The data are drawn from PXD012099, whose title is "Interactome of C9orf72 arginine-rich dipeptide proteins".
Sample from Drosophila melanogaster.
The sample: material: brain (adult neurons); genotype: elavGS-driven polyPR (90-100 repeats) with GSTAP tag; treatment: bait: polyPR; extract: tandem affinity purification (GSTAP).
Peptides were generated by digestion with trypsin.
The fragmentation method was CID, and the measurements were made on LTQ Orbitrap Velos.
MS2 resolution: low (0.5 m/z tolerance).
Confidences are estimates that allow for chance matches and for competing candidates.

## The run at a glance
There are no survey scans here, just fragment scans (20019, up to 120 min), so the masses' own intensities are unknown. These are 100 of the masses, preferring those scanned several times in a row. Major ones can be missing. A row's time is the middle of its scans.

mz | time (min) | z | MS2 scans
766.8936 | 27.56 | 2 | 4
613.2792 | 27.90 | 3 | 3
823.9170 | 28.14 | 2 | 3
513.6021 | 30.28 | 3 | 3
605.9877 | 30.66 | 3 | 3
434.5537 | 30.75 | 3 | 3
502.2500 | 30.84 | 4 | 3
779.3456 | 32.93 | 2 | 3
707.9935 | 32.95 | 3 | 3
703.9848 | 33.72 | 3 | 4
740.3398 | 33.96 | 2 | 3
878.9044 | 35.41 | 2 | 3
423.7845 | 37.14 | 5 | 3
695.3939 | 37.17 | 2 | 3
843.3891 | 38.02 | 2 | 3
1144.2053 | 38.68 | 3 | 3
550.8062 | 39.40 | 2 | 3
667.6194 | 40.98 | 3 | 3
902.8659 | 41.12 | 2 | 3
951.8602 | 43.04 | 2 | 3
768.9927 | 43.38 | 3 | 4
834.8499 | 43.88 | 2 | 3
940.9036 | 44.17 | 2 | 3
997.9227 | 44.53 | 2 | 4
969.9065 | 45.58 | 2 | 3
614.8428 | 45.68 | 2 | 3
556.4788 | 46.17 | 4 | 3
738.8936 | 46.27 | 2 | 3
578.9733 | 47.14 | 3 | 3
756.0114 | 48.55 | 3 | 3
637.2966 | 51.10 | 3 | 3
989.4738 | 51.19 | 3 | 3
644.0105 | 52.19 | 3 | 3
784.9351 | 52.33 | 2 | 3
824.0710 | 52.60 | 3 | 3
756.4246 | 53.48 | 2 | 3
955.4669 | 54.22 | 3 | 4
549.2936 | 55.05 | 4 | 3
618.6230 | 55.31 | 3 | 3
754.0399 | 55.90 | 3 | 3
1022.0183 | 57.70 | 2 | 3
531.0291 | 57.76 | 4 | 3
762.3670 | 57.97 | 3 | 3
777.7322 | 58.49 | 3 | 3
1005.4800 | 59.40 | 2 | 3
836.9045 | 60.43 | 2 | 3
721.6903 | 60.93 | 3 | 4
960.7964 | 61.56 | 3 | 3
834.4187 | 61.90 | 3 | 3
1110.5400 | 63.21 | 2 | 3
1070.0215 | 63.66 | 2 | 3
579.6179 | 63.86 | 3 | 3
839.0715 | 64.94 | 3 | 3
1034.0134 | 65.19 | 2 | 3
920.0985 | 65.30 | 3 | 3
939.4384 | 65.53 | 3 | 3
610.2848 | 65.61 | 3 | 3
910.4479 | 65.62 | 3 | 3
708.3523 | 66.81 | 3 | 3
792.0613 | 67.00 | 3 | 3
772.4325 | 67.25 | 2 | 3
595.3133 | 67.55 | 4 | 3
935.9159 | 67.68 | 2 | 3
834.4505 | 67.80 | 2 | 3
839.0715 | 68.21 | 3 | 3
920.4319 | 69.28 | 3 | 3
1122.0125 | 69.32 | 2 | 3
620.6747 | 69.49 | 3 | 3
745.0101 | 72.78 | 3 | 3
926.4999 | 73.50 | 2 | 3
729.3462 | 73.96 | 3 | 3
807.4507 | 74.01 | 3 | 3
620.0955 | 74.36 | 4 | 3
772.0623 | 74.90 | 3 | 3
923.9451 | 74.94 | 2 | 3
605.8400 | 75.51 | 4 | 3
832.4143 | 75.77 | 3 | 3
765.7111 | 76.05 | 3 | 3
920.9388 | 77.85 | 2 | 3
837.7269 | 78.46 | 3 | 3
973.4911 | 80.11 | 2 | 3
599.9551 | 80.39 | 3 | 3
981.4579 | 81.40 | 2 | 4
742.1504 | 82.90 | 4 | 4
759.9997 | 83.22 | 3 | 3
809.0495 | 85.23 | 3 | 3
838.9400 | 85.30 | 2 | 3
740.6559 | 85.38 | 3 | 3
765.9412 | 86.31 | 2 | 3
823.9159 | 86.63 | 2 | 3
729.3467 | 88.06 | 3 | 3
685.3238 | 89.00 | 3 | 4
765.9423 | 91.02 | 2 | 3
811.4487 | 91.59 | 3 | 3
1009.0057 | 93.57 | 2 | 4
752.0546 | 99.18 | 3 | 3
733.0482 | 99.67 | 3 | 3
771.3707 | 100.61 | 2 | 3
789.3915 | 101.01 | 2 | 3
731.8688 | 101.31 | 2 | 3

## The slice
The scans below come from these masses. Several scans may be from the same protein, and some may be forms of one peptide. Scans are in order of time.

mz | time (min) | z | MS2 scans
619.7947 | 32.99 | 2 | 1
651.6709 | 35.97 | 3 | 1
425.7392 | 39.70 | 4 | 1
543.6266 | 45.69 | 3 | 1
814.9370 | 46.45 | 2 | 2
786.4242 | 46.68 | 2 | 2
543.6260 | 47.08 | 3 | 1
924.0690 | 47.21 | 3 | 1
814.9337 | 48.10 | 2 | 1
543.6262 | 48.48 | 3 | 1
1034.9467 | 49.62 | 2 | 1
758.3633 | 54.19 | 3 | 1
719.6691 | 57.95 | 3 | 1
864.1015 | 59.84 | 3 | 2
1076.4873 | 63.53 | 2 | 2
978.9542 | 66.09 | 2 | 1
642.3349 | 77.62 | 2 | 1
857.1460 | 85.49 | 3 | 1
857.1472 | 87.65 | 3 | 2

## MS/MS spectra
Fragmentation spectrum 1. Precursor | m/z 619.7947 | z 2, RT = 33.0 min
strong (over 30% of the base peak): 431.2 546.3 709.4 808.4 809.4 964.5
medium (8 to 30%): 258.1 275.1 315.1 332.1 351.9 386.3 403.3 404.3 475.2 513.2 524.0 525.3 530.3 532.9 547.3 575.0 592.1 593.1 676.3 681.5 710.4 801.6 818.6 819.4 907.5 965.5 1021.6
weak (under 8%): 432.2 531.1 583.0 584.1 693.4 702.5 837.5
Best match: (cam)-C(cam)GGVVYAAEQK
Estimated probability: 70%
Runners-up: none of these (prob. 30%)
Protein: Muscle LIM protein Mlp84B (Mlp84B, Q24400), if the peptide is right
Identified fragments: 808.4: y7, 709.4: y6, 431.2: b4, 546.3: y5, 964.5: y9 or b9, 809.4: y7 iso1, 530.3: b5, 475.2: y4, 710.4: y6 iso1, 386.3: y3-H2O, 403.3: a4, 332.1: b3, 275.1: b2 or y2, 547.3: y5 iso1, 258.1: y2-NH3 or b2-NH3, 315.1: b3-NH3, 907.5: y8, 1021.6: y10, 531.1: b5 iso1, 693.4: b6, 432.2: b4 iso1

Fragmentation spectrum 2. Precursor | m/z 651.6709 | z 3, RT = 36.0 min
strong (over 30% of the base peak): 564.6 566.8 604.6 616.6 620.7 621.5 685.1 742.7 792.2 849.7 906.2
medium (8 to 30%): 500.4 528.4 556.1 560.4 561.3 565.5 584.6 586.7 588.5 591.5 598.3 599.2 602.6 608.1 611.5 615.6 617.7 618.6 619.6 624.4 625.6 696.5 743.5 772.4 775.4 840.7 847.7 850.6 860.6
Best match: AAIDVDKIQARPGEGC(cam)PR
Estimated probability: 99%
Protein: Muscle LIM protein Mlp84B (Mlp84B, Q24400)
Identified fragments: 849.7: y15²⁺, 742.7: y13²⁺, 604.6: y16³⁺, 685.1: y12²⁺, 792.2: y14²⁺, 620.7: y11²⁺, 564.6: y10²⁺, 906.2: y16²⁺, 566.8: y15³⁺, 772.4: y7, 591.5: b11²⁺, 500.4: y9²⁺

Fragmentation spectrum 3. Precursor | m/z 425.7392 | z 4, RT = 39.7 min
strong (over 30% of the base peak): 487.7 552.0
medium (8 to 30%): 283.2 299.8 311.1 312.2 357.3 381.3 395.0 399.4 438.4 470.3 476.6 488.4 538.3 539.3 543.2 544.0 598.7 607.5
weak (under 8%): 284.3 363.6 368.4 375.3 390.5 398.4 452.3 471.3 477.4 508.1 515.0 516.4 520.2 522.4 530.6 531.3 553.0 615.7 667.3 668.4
Best match: KDLLQQVNPPKYEK
Estimated probability: 99%
Protein: RH59876p (Mhc-RB, B8A423)
Identified fragments: 552.0: y9²⁺, 487.7: y8²⁺, 470.3: b4 or b8²⁺, 357.3: b3, 299.8: b5²⁺, 438.4: y7²⁺, 381.3: y6²⁺, 452.3: b4-H2O

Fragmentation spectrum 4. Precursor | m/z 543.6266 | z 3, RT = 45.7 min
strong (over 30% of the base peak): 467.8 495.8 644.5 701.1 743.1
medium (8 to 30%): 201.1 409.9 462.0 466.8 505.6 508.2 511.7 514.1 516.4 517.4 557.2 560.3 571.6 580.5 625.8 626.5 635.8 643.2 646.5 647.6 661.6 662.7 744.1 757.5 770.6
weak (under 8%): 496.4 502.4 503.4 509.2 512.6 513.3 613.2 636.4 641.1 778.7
Best match: DLLQQVNPPKYE(cam)K
Estimated probability: 65%
Runners-up: none of these (prob. 35%)
Protein: RH59876p (Mhc-RB, B8A423), if the peptide is right
Identified fragments: 701.1: y11²⁺, 644.5: y10²⁺, 467.8: y11³⁺, 580.5: y9²⁺, 516.4: y8²⁺, 757.5: y12²⁺, 409.9: y6²⁺, 201.1: a2, 466.8: y7²⁺, 505.6: y12³⁺, 503.4: b9²⁺, 496.4: y3

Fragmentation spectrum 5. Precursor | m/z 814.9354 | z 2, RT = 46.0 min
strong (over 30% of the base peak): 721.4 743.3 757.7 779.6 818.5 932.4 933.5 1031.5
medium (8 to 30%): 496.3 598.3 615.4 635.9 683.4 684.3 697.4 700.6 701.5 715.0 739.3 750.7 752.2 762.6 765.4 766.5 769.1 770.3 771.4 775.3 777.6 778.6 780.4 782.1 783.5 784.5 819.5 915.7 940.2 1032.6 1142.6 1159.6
Best match: DLLQQVNPPKYE(cam)K
Estimated probability: 65%
Runners-up: none of these (prob. 35%)
Protein: RH59876p (Mhc-RB, B8A423), if the peptide is right
Identified fragments: 932.4: y7, 818.5: y6, 933.5: y7 iso1, 721.4: y5, 757.7: y12²⁺, 1031.5: y8, 697.4: b6, 819.5: y6 iso1, 1159.6: y9, 783.5: a7, 598.3: b5, 1032.6: y8 iso1, 496.3: y3, 1142.6: y9-NH3

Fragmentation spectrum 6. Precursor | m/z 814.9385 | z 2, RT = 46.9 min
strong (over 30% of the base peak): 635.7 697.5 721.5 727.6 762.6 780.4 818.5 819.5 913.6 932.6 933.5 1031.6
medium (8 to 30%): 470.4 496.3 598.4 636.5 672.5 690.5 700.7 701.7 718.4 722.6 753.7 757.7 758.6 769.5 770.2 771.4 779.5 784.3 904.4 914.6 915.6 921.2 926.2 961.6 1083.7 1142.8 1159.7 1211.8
Best match: DLLQQVNPPKYE(cam)K
Estimated probability: 65%
Runners-up: DLLQQVNPPK(cam)YEK (prob. 5%); none of these (prob. 30%)
Protein: RH59876p (Mhc-RB, B8A423), if the peptide is right
Identified fragments, taking the likeliest candidate: 932.6: y7, 818.5: y6, 933.5: y7 iso1, 819.5: y6 iso1, 697.5: b6, 1031.6: y8, 721.5: y5, 757.7: y12²⁺, 1159.7: y9, 598.4: b5, 496.3: y3, 722.6: y5 iso1, 470.4: b4

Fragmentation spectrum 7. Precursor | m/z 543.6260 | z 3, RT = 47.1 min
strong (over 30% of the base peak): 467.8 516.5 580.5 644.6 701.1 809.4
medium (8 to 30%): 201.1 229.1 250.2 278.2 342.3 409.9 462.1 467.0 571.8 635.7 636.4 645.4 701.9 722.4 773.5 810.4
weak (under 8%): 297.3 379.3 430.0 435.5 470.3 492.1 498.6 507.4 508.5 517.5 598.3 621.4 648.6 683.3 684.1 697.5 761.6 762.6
Best match: DLLQQVNPPKYE(cam)K
Estimated probability: 60%
Runners-up: DLLQQVNPPK(cam)YEK (prob. 10%); none of these (prob. 30%)
Protein: RH59876p (Mhc-RB, B8A423), if the peptide is right
Identified fragments, taking the likeliest candidate: 701.1: y11²⁺, 644.6: y10²⁺, 467.8: y11³⁺, 580.5: y9²⁺, 516.5: y8²⁺, 409.9: y6²⁺, 201.1: a2, 229.1: b2, 467.0: y7²⁺, 342.3: b3, 507.4: y8-H2O²⁺, 430.0: y10³⁺, 470.3: b4, 598.3: b5, 697.5: b6

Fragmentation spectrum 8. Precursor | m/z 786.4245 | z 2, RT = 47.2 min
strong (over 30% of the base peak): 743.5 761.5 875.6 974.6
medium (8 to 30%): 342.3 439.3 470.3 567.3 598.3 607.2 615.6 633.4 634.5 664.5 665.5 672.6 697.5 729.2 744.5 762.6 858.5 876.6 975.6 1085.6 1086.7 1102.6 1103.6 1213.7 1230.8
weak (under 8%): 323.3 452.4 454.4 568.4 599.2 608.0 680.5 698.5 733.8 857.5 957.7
Best match: DLLQQVNPPKYEK
Estimated probability: 99%
Protein: RH59876p (Mhc-RB, B8A423)
Identified fragments: 761.5: y6, 875.6: y7, 743.5: y6-H2O, 974.6: y8, 729.2: y12²⁺, 762.6: y6 iso1, 1102.6: y9, 876.6: y7 iso1, 664.5: y5, 672.6: y11²⁺, 697.5: b6, 858.5: y7-NH3, 598.3: b5, 975.6: y8 iso1, 439.3: y3, 567.3: y4, 1085.6: y9-NH3, 1103.6: y9 iso1, 1213.7: y10-NH3, 342.3: b3, 1086.7: y9-NH3 iso1, 1230.8: y10, 470.3: b4, 665.5: y5 iso1, 452.4: b4-H2O, 857.5: y7-H2O, 599.2: b5 iso1, 698.5: b6 iso1, 680.5: b6-NH3, 957.7: y8-NH3

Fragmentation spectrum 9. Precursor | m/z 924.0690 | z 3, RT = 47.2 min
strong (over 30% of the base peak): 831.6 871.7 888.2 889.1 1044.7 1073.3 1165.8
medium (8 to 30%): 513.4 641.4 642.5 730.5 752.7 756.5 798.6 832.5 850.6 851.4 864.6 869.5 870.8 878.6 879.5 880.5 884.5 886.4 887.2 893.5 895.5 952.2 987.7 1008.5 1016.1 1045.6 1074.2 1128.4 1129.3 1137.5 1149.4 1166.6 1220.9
Best match: GYGYGQGGGALQSDC(cam)YAH(cam)DDGAPQIR
Estimated probability: 35%
Runners-up: GYGYGQGGGALQSD(cam)C(cam)YAHDDGAPQIR (prob. 25%); GYGYGQGGGALQSDC(cam)YAHD(cam)DGAPQIR (prob. 5%); none of these (prob. 35%)
Protein: Muscle LIM protein Mlp84B (Mlp84B, Q24400), if the peptide is right
Identified fragments, taking the likeliest candidate: 1073.3: y20²⁺, 1165.8: y22²⁺, 831.6: y14²⁺, 1044.7: y19²⁺, 871.7: y8, 895.5: y15²⁺, 952.2: y16²⁺, 641.4: y6, 1016.1: y18²⁺, 730.5: y12²⁺, 513.4: y4, 756.5: y7, 987.7: y17²⁺, 642.5: y6 iso1

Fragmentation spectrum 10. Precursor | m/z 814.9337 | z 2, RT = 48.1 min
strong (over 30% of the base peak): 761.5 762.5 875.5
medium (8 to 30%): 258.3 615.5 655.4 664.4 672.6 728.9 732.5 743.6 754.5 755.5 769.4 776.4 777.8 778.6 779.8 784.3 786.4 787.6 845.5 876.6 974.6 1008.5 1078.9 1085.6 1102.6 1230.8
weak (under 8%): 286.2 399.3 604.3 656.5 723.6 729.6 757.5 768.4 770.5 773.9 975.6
Relative to scan 8, this peptide measures about 57.02 Da heavier. The peaks in common include that scan's y5, y6, y7, y8, y9, y10 and y11²⁺. Moved by the same mass: scan 8's b3 to 399.3, b5 to 655.4, b6 to 754.5.
Best match: (cam)-DLLQQVNPPKYEK
Estimated probability: 55%
Runners-up: D(cam)LLQQVNPPKYEK (prob. 15%); none of these (prob. 30%)
Protein: RH59876p (Mhc-RB, B8A423), if the peptide is right
Identified fragments, taking the likeliest candidate: 761.5: y6, 875.5: y7, 762.5: y6 iso1, 754.5: b6, 974.6: y8, 876.6: y7 iso1, 1102.6: y9, 664.4: y5, 672.6: y11²⁺, 655.4: b5, 258.3: a2 or y2-H2O, 1085.6: y9-NH3, 1230.8: y10, 755.5: b6 iso1, 286.2: b2, 975.6: y8 iso1, 399.3: b3

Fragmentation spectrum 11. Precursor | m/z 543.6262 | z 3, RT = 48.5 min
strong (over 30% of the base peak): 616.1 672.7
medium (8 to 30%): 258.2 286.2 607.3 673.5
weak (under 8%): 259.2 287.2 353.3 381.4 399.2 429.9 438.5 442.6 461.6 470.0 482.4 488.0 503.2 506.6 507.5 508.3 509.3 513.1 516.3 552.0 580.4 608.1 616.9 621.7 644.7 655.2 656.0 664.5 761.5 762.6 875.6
Best match: (cam)-DLLQQVNPPKYEK
Estimated probability: 45%
Runners-up: D(cam)LLQQVNPPKYEK (prob. 25%); none of these (prob. 30%)
Protein: RH59876p (Mhc-RB, B8A423), if the peptide is right
Identified fragments, taking the likeliest candidate: 672.7: y11²⁺, 616.1: y10²⁺, 258.2: a2 or y2-H2O, 607.3: y10-H2O²⁺ or y10-NH3²⁺, 286.2: b2, 488.0: y8²⁺, 399.2: b3, 552.0: y9²⁺, 438.5: y7²⁺, 761.5: y6, 655.2: b5, 762.6: y6 iso1

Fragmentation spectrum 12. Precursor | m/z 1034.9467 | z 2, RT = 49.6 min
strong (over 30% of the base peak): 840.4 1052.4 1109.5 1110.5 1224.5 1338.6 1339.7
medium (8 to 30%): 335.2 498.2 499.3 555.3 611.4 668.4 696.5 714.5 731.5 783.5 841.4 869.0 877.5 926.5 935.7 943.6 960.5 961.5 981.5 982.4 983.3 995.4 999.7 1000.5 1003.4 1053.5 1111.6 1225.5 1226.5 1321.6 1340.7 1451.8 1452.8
Best match: SLDSTNLNDGPDGD(cam)IYC(cam)R
Estimated probability: 55%
Runners-up: SLDSTNLNDGPD(cam)GDIYC(cam)R (prob. 15%); none of these (prob. 30%)
Protein: Muscle LIM protein Mlp84B (Mlp84B, Q24400), if the peptide is right
Identified fragments, taking the likeliest candidate: 1109.5: y9, 1338.6: y11, 1110.5: y9 iso1, 840.4: y6, 1052.4: y8, 1339.7: y11 iso1, 1224.5: y10, 555.3: y9²⁺, 1225.5: y10 iso1, 960.5: b9, 498.2: y3, 1053.5: y8 iso1, 783.5: y5 or y13²⁺, 841.4: y6 iso1, 1451.8: y12, 731.5: b7, 1452.8: y12 iso1, 611.4: y4, 877.5: y15²⁺, 1321.6: y11-NH3, 714.5: b7-NH3, 499.3: y3 iso1, 961.5: b9 iso1, 335.2: y2

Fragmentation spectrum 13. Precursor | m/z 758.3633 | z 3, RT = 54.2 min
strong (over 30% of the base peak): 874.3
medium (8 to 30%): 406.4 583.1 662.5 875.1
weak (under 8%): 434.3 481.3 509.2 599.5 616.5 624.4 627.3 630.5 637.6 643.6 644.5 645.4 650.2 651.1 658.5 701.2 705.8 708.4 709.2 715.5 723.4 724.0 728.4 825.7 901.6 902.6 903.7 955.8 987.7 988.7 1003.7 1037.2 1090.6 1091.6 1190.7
Best match: EAYYPYSTTPNKVEAWEPK
Estimated probability: 90%
Protein: NADH dehydrogenase [ubiquinone] 1 alpha subcomplex subunit 12 (ND-B17.2, Q9VQD7)
Identified fragments: 874.3: y15²⁺ or b7, 583.1: y15³⁺, 955.8: y16²⁺, 708.4: b12²⁺, 644.5: b11²⁺, 509.2: b4-H2O, 630.5: y5, 1037.2: y17²⁺, 825.7: y14²⁺, 599.5: y10²⁺, 624.4: b5

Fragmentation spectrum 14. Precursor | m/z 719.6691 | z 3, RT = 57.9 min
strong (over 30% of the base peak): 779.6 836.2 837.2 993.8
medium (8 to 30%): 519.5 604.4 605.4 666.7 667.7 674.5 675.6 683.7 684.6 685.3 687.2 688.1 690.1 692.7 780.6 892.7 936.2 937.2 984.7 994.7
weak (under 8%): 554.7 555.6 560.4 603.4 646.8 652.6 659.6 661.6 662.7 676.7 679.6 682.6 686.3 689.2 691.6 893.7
Best match: GLDSILC(cam)C(cam)EAPDKNIYC(cam)K as its M+1 isotope
Estimated probability: 85%
Runners-up: none of these (prob. 15%)
Protein: Muscle LIM protein Mlp84B (Mlp84B, Q24400)
Identified fragments: 836.2: y13²⁺, 993.8: y16²⁺, 779.6: y12²⁺, 936.2: y15²⁺, 892.7: y14²⁺, 666.7: b12²⁺, 519.5: y8²⁺, 554.7: y9²⁺, 560.4: b10²⁺

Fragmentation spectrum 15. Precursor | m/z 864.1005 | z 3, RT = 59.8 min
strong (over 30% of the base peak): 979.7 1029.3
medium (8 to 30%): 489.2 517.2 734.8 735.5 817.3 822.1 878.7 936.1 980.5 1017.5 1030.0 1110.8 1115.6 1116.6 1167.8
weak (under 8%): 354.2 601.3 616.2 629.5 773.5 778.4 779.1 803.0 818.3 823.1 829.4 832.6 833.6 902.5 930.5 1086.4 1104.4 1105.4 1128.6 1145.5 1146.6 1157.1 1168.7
Best match: QQNYVSDISSPLIQDEGDNKVLK
Estimated probability: 99%
Protein: LD37169p (dHspB8, Q9VWG1)
Identified fragments: 979.7: y18²⁺, 1029.3: y19²⁺, 822.1: y15²⁺, 1167.8: y21²⁺, 517.2: b4-NH3, 936.1: y17²⁺, 1110.8: y20²⁺, 734.8: y13²⁺, 878.7: y16²⁺, 1017.5: y9, 817.3: b7-H2O, 354.2: b3-NH3, 1145.5: y10, 616.2: b5-NH3, 902.5: y8, 930.5: b8-H2O, 1128.6: y10-NH3, 773.5: y7, 1146.6: y10 iso1, 1157.1: b21-H2O²⁺

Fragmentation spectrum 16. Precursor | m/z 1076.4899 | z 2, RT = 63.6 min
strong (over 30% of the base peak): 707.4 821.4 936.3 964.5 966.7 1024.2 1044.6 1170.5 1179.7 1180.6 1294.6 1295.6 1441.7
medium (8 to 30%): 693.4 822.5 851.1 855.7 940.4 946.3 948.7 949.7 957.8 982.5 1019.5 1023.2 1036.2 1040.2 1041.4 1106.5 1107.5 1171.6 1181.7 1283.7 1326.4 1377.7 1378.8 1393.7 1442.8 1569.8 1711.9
Best match: GYGFGTGAGTLSM(ox)DNGSQFLR
Estimated probability: 90%
Protein: Muscle LIM protein Mlp84B (Mlp84B, Q24400)
Identified fragments: 1170.5: y10, 1441.7: y13, 821.4: y7, 966.7: y19²⁺, 936.3: y8, 707.4: y6, 964.5: b11-H2O, 822.5: y7 iso1, 1171.6: y10 iso1, 693.4: b8-H2O, 982.5: b11, 1283.7: y11, 1569.8: y15, 1442.8: y13 iso1

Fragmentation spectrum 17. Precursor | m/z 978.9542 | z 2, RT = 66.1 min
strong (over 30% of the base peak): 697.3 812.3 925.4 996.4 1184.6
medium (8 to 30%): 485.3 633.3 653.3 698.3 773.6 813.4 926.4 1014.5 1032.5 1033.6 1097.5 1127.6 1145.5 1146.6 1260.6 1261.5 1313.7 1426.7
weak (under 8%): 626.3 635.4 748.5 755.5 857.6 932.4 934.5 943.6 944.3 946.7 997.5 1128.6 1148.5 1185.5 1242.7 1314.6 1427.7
Best match: C(cam)GSIILESTALDPDM(ox)YR
Estimated probability: 99%
Protein: RH59876p (Mhc-RB, B8A423)
Identified fragments: 697.3: y5, 812.3: y6, 925.4: y7, 996.4: y8, 1184.6: y10, 1260.6: b12, 1145.5: b11, 1426.7: y12, 1014.5: b10-H2O, 1127.6: b11-H2O, 1097.5: y9, 698.3: y5 iso1, 1261.5: b12 iso1, 1032.5: b10, 926.4: y7 iso1, 1313.7: y11, 1146.6: b11 iso1, 813.4: y6 iso1, 1033.6: b10 iso1, 485.3: y3, 773.6: b7, 755.5: b7-H2O, 943.6: b9-H2O, 997.5: y8 iso1, 1314.6: y11 iso1, 1242.7: b12-H2O, 1185.5: y10 iso1, 626.3: b6-H2O, 1427.7: y12 iso1

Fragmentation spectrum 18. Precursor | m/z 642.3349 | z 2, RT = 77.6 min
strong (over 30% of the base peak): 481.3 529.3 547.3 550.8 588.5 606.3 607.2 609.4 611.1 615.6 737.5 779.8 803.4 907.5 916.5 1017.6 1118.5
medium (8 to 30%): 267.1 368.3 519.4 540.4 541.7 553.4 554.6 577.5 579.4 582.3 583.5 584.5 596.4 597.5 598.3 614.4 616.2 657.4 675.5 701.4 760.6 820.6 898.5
Best match: GVGYGLGAGALTTF
Estimated probability: 99%
Protein: Muscle LIM protein Mlp84B (Mlp84B, Q24400)
Identified fragments: 737.5: y8, 547.3: b6, 916.5: b11, 609.4: y6, 529.3: b6-H2O, 1017.6: b12, 1118.5: b13, 803.4: b10, 907.5: y10, 481.3: y4, 657.4: b8-H2O, 675.5: b8, 368.3: y3, 267.1: y2, 519.4: a6, 898.5: b11-H2O

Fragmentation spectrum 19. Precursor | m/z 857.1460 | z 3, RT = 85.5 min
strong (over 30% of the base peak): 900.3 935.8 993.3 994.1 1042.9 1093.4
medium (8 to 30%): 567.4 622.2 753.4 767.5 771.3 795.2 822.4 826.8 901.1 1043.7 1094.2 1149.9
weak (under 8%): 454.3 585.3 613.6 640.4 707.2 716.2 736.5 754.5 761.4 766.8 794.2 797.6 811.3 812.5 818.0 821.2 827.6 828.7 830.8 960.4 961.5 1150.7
Best match: DGVLTVDAPLPALTAGETLIPIAH(cam)K
Estimated probability: 30%
Runners-up: DGVLTVDAPLPALTAGE(cam)TLIPIAHK (prob. 5%); none of these (prob. 65%)
Protein: LD37169p (dHspB8, Q9VWG1), if the peptide is right
Identified fragments, taking the likeliest candidate: 993.3: y19²⁺, 900.3: y17²⁺, 1093.4: y21²⁺, 1042.9: y20²⁺, 935.8: y18²⁺, 1149.9: y22²⁺, 567.4: b6-H2O, 753.4: b8-H2O, 622.2: y5, 771.3: b8, 795.2: y15²⁺, 754.5: b8-H2O iso1, 585.3: b6

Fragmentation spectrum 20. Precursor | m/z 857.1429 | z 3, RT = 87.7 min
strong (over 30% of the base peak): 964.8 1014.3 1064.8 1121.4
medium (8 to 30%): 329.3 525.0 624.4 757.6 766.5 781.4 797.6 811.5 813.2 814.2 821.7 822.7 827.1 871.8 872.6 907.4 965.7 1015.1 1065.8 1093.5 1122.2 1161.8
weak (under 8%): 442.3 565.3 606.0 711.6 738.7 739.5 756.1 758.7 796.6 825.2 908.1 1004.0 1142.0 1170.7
Best match: (cam)-DGVLTVDAPLPALTAGETLIPIAHK
Estimated probability: 20%
Runners-up: D(cam)GVLTVDAPLPALTAGETLIPIAHK (prob. 15%); none of these (prob. 65%)
Protein: LD37169p (dHspB8, Q9VWG1), if the peptide is right
Identified fragments, taking the likeliest candidate: 964.8: y19²⁺, 1064.8: y21²⁺, 1121.4: y22²⁺, 1014.3: y20²⁺, 907.4: y18²⁺ or b9-H2O, 871.8: y17²⁺, 624.4: b6-H2O, 1161.8: y23-H2O²⁺, 766.5: y15²⁺, 329.3: b3, 757.6: y15-H2O²⁺ or b7, 565.3: y5, 442.3: b4, 1170.7: y23²⁺, 739.5: b7-H2O

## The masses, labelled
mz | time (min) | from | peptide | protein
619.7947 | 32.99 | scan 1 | (cam)-C(cam)GGVVYAAEQK (uncertain) | Mlp84B, if the peptide is right
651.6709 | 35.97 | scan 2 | AAIDVDKIQARPGEGC(cam)PR | Mlp84B
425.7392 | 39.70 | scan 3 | KDLLQQVNPPKYEK | Mhc-RB
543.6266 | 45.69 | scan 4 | DLLQQVNPPKYE(cam)K (uncertain) | Mhc-RB, if the peptide is right
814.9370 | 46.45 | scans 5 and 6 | DLLQQVNPPKYE(cam)K (uncertain) | Mhc-RB, if the peptide is right
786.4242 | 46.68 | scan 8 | DLLQQVNPPKYEK | Mhc-RB
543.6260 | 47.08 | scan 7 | DLLQQVNPPKYE(cam)K (uncertain) | Mhc-RB, if the peptide is right
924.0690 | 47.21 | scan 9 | GYGYGQGGGALQSDC(cam)YAH(cam)DDGAPQIR (only a guess) | Mlp84B, if the peptide is right
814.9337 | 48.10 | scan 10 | (cam)-DLLQQVNPPKYEK (uncertain) | Mhc-RB, if the peptide is right
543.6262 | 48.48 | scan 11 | (cam)-DLLQQVNPPKYEK (only a guess) | Mhc-RB, if the peptide is right
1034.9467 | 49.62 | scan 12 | SLDSTNLNDGPDGD(cam)IYC(cam)R (uncertain) | Mlp84B, if the peptide is right
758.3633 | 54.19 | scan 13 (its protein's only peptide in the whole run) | EAYYPYSTTPNKVEAWEPK | ND-B17.2 (rests on one peptide)
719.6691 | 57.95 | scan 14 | GLDSILC(cam)C(cam)EAPDKNIYC(cam)K as its M+1 isotope | Mlp84B
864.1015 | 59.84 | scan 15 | QQNYVSDISSPLIQDEGDNKVLK | dHspB8
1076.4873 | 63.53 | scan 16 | GYGFGTGAGTLSM(ox)DNGSQFLR | Mlp84B
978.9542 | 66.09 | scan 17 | C(cam)GSIILESTALDPDM(ox)YR | Mhc-RB
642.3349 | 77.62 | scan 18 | GVGYGLGAGALTTF | Mlp84B
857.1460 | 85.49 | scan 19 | DGVLTVDAPLPALTAGETLIPIAH(cam)K (only a guess) | dHspB8, if the peptide is right
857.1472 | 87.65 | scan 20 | (cam)-DGVLTVDAPLPALTAGETLIPIAHK (only a guess) | dHspB8, if the peptide is right

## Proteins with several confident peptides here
- Scans 2, 14, 16 and 18: 4 peptides of Muscle LIM protein Mlp84B (Mlp84B, Q24400). These scans cover residues 72-92, 153-170, 207-224 and 482-495 of its 495 residues. Scans 1, 9 and 12 may belong here too.
- Scans 3, 8 and 17: 3 peptides of RH59876p (Mhc-RB, B8A423). These scans cover residues 74-87 and 740-756 of its 1962 residues. Scans 4, 5, 6, 7, 10 and 11 may belong here too.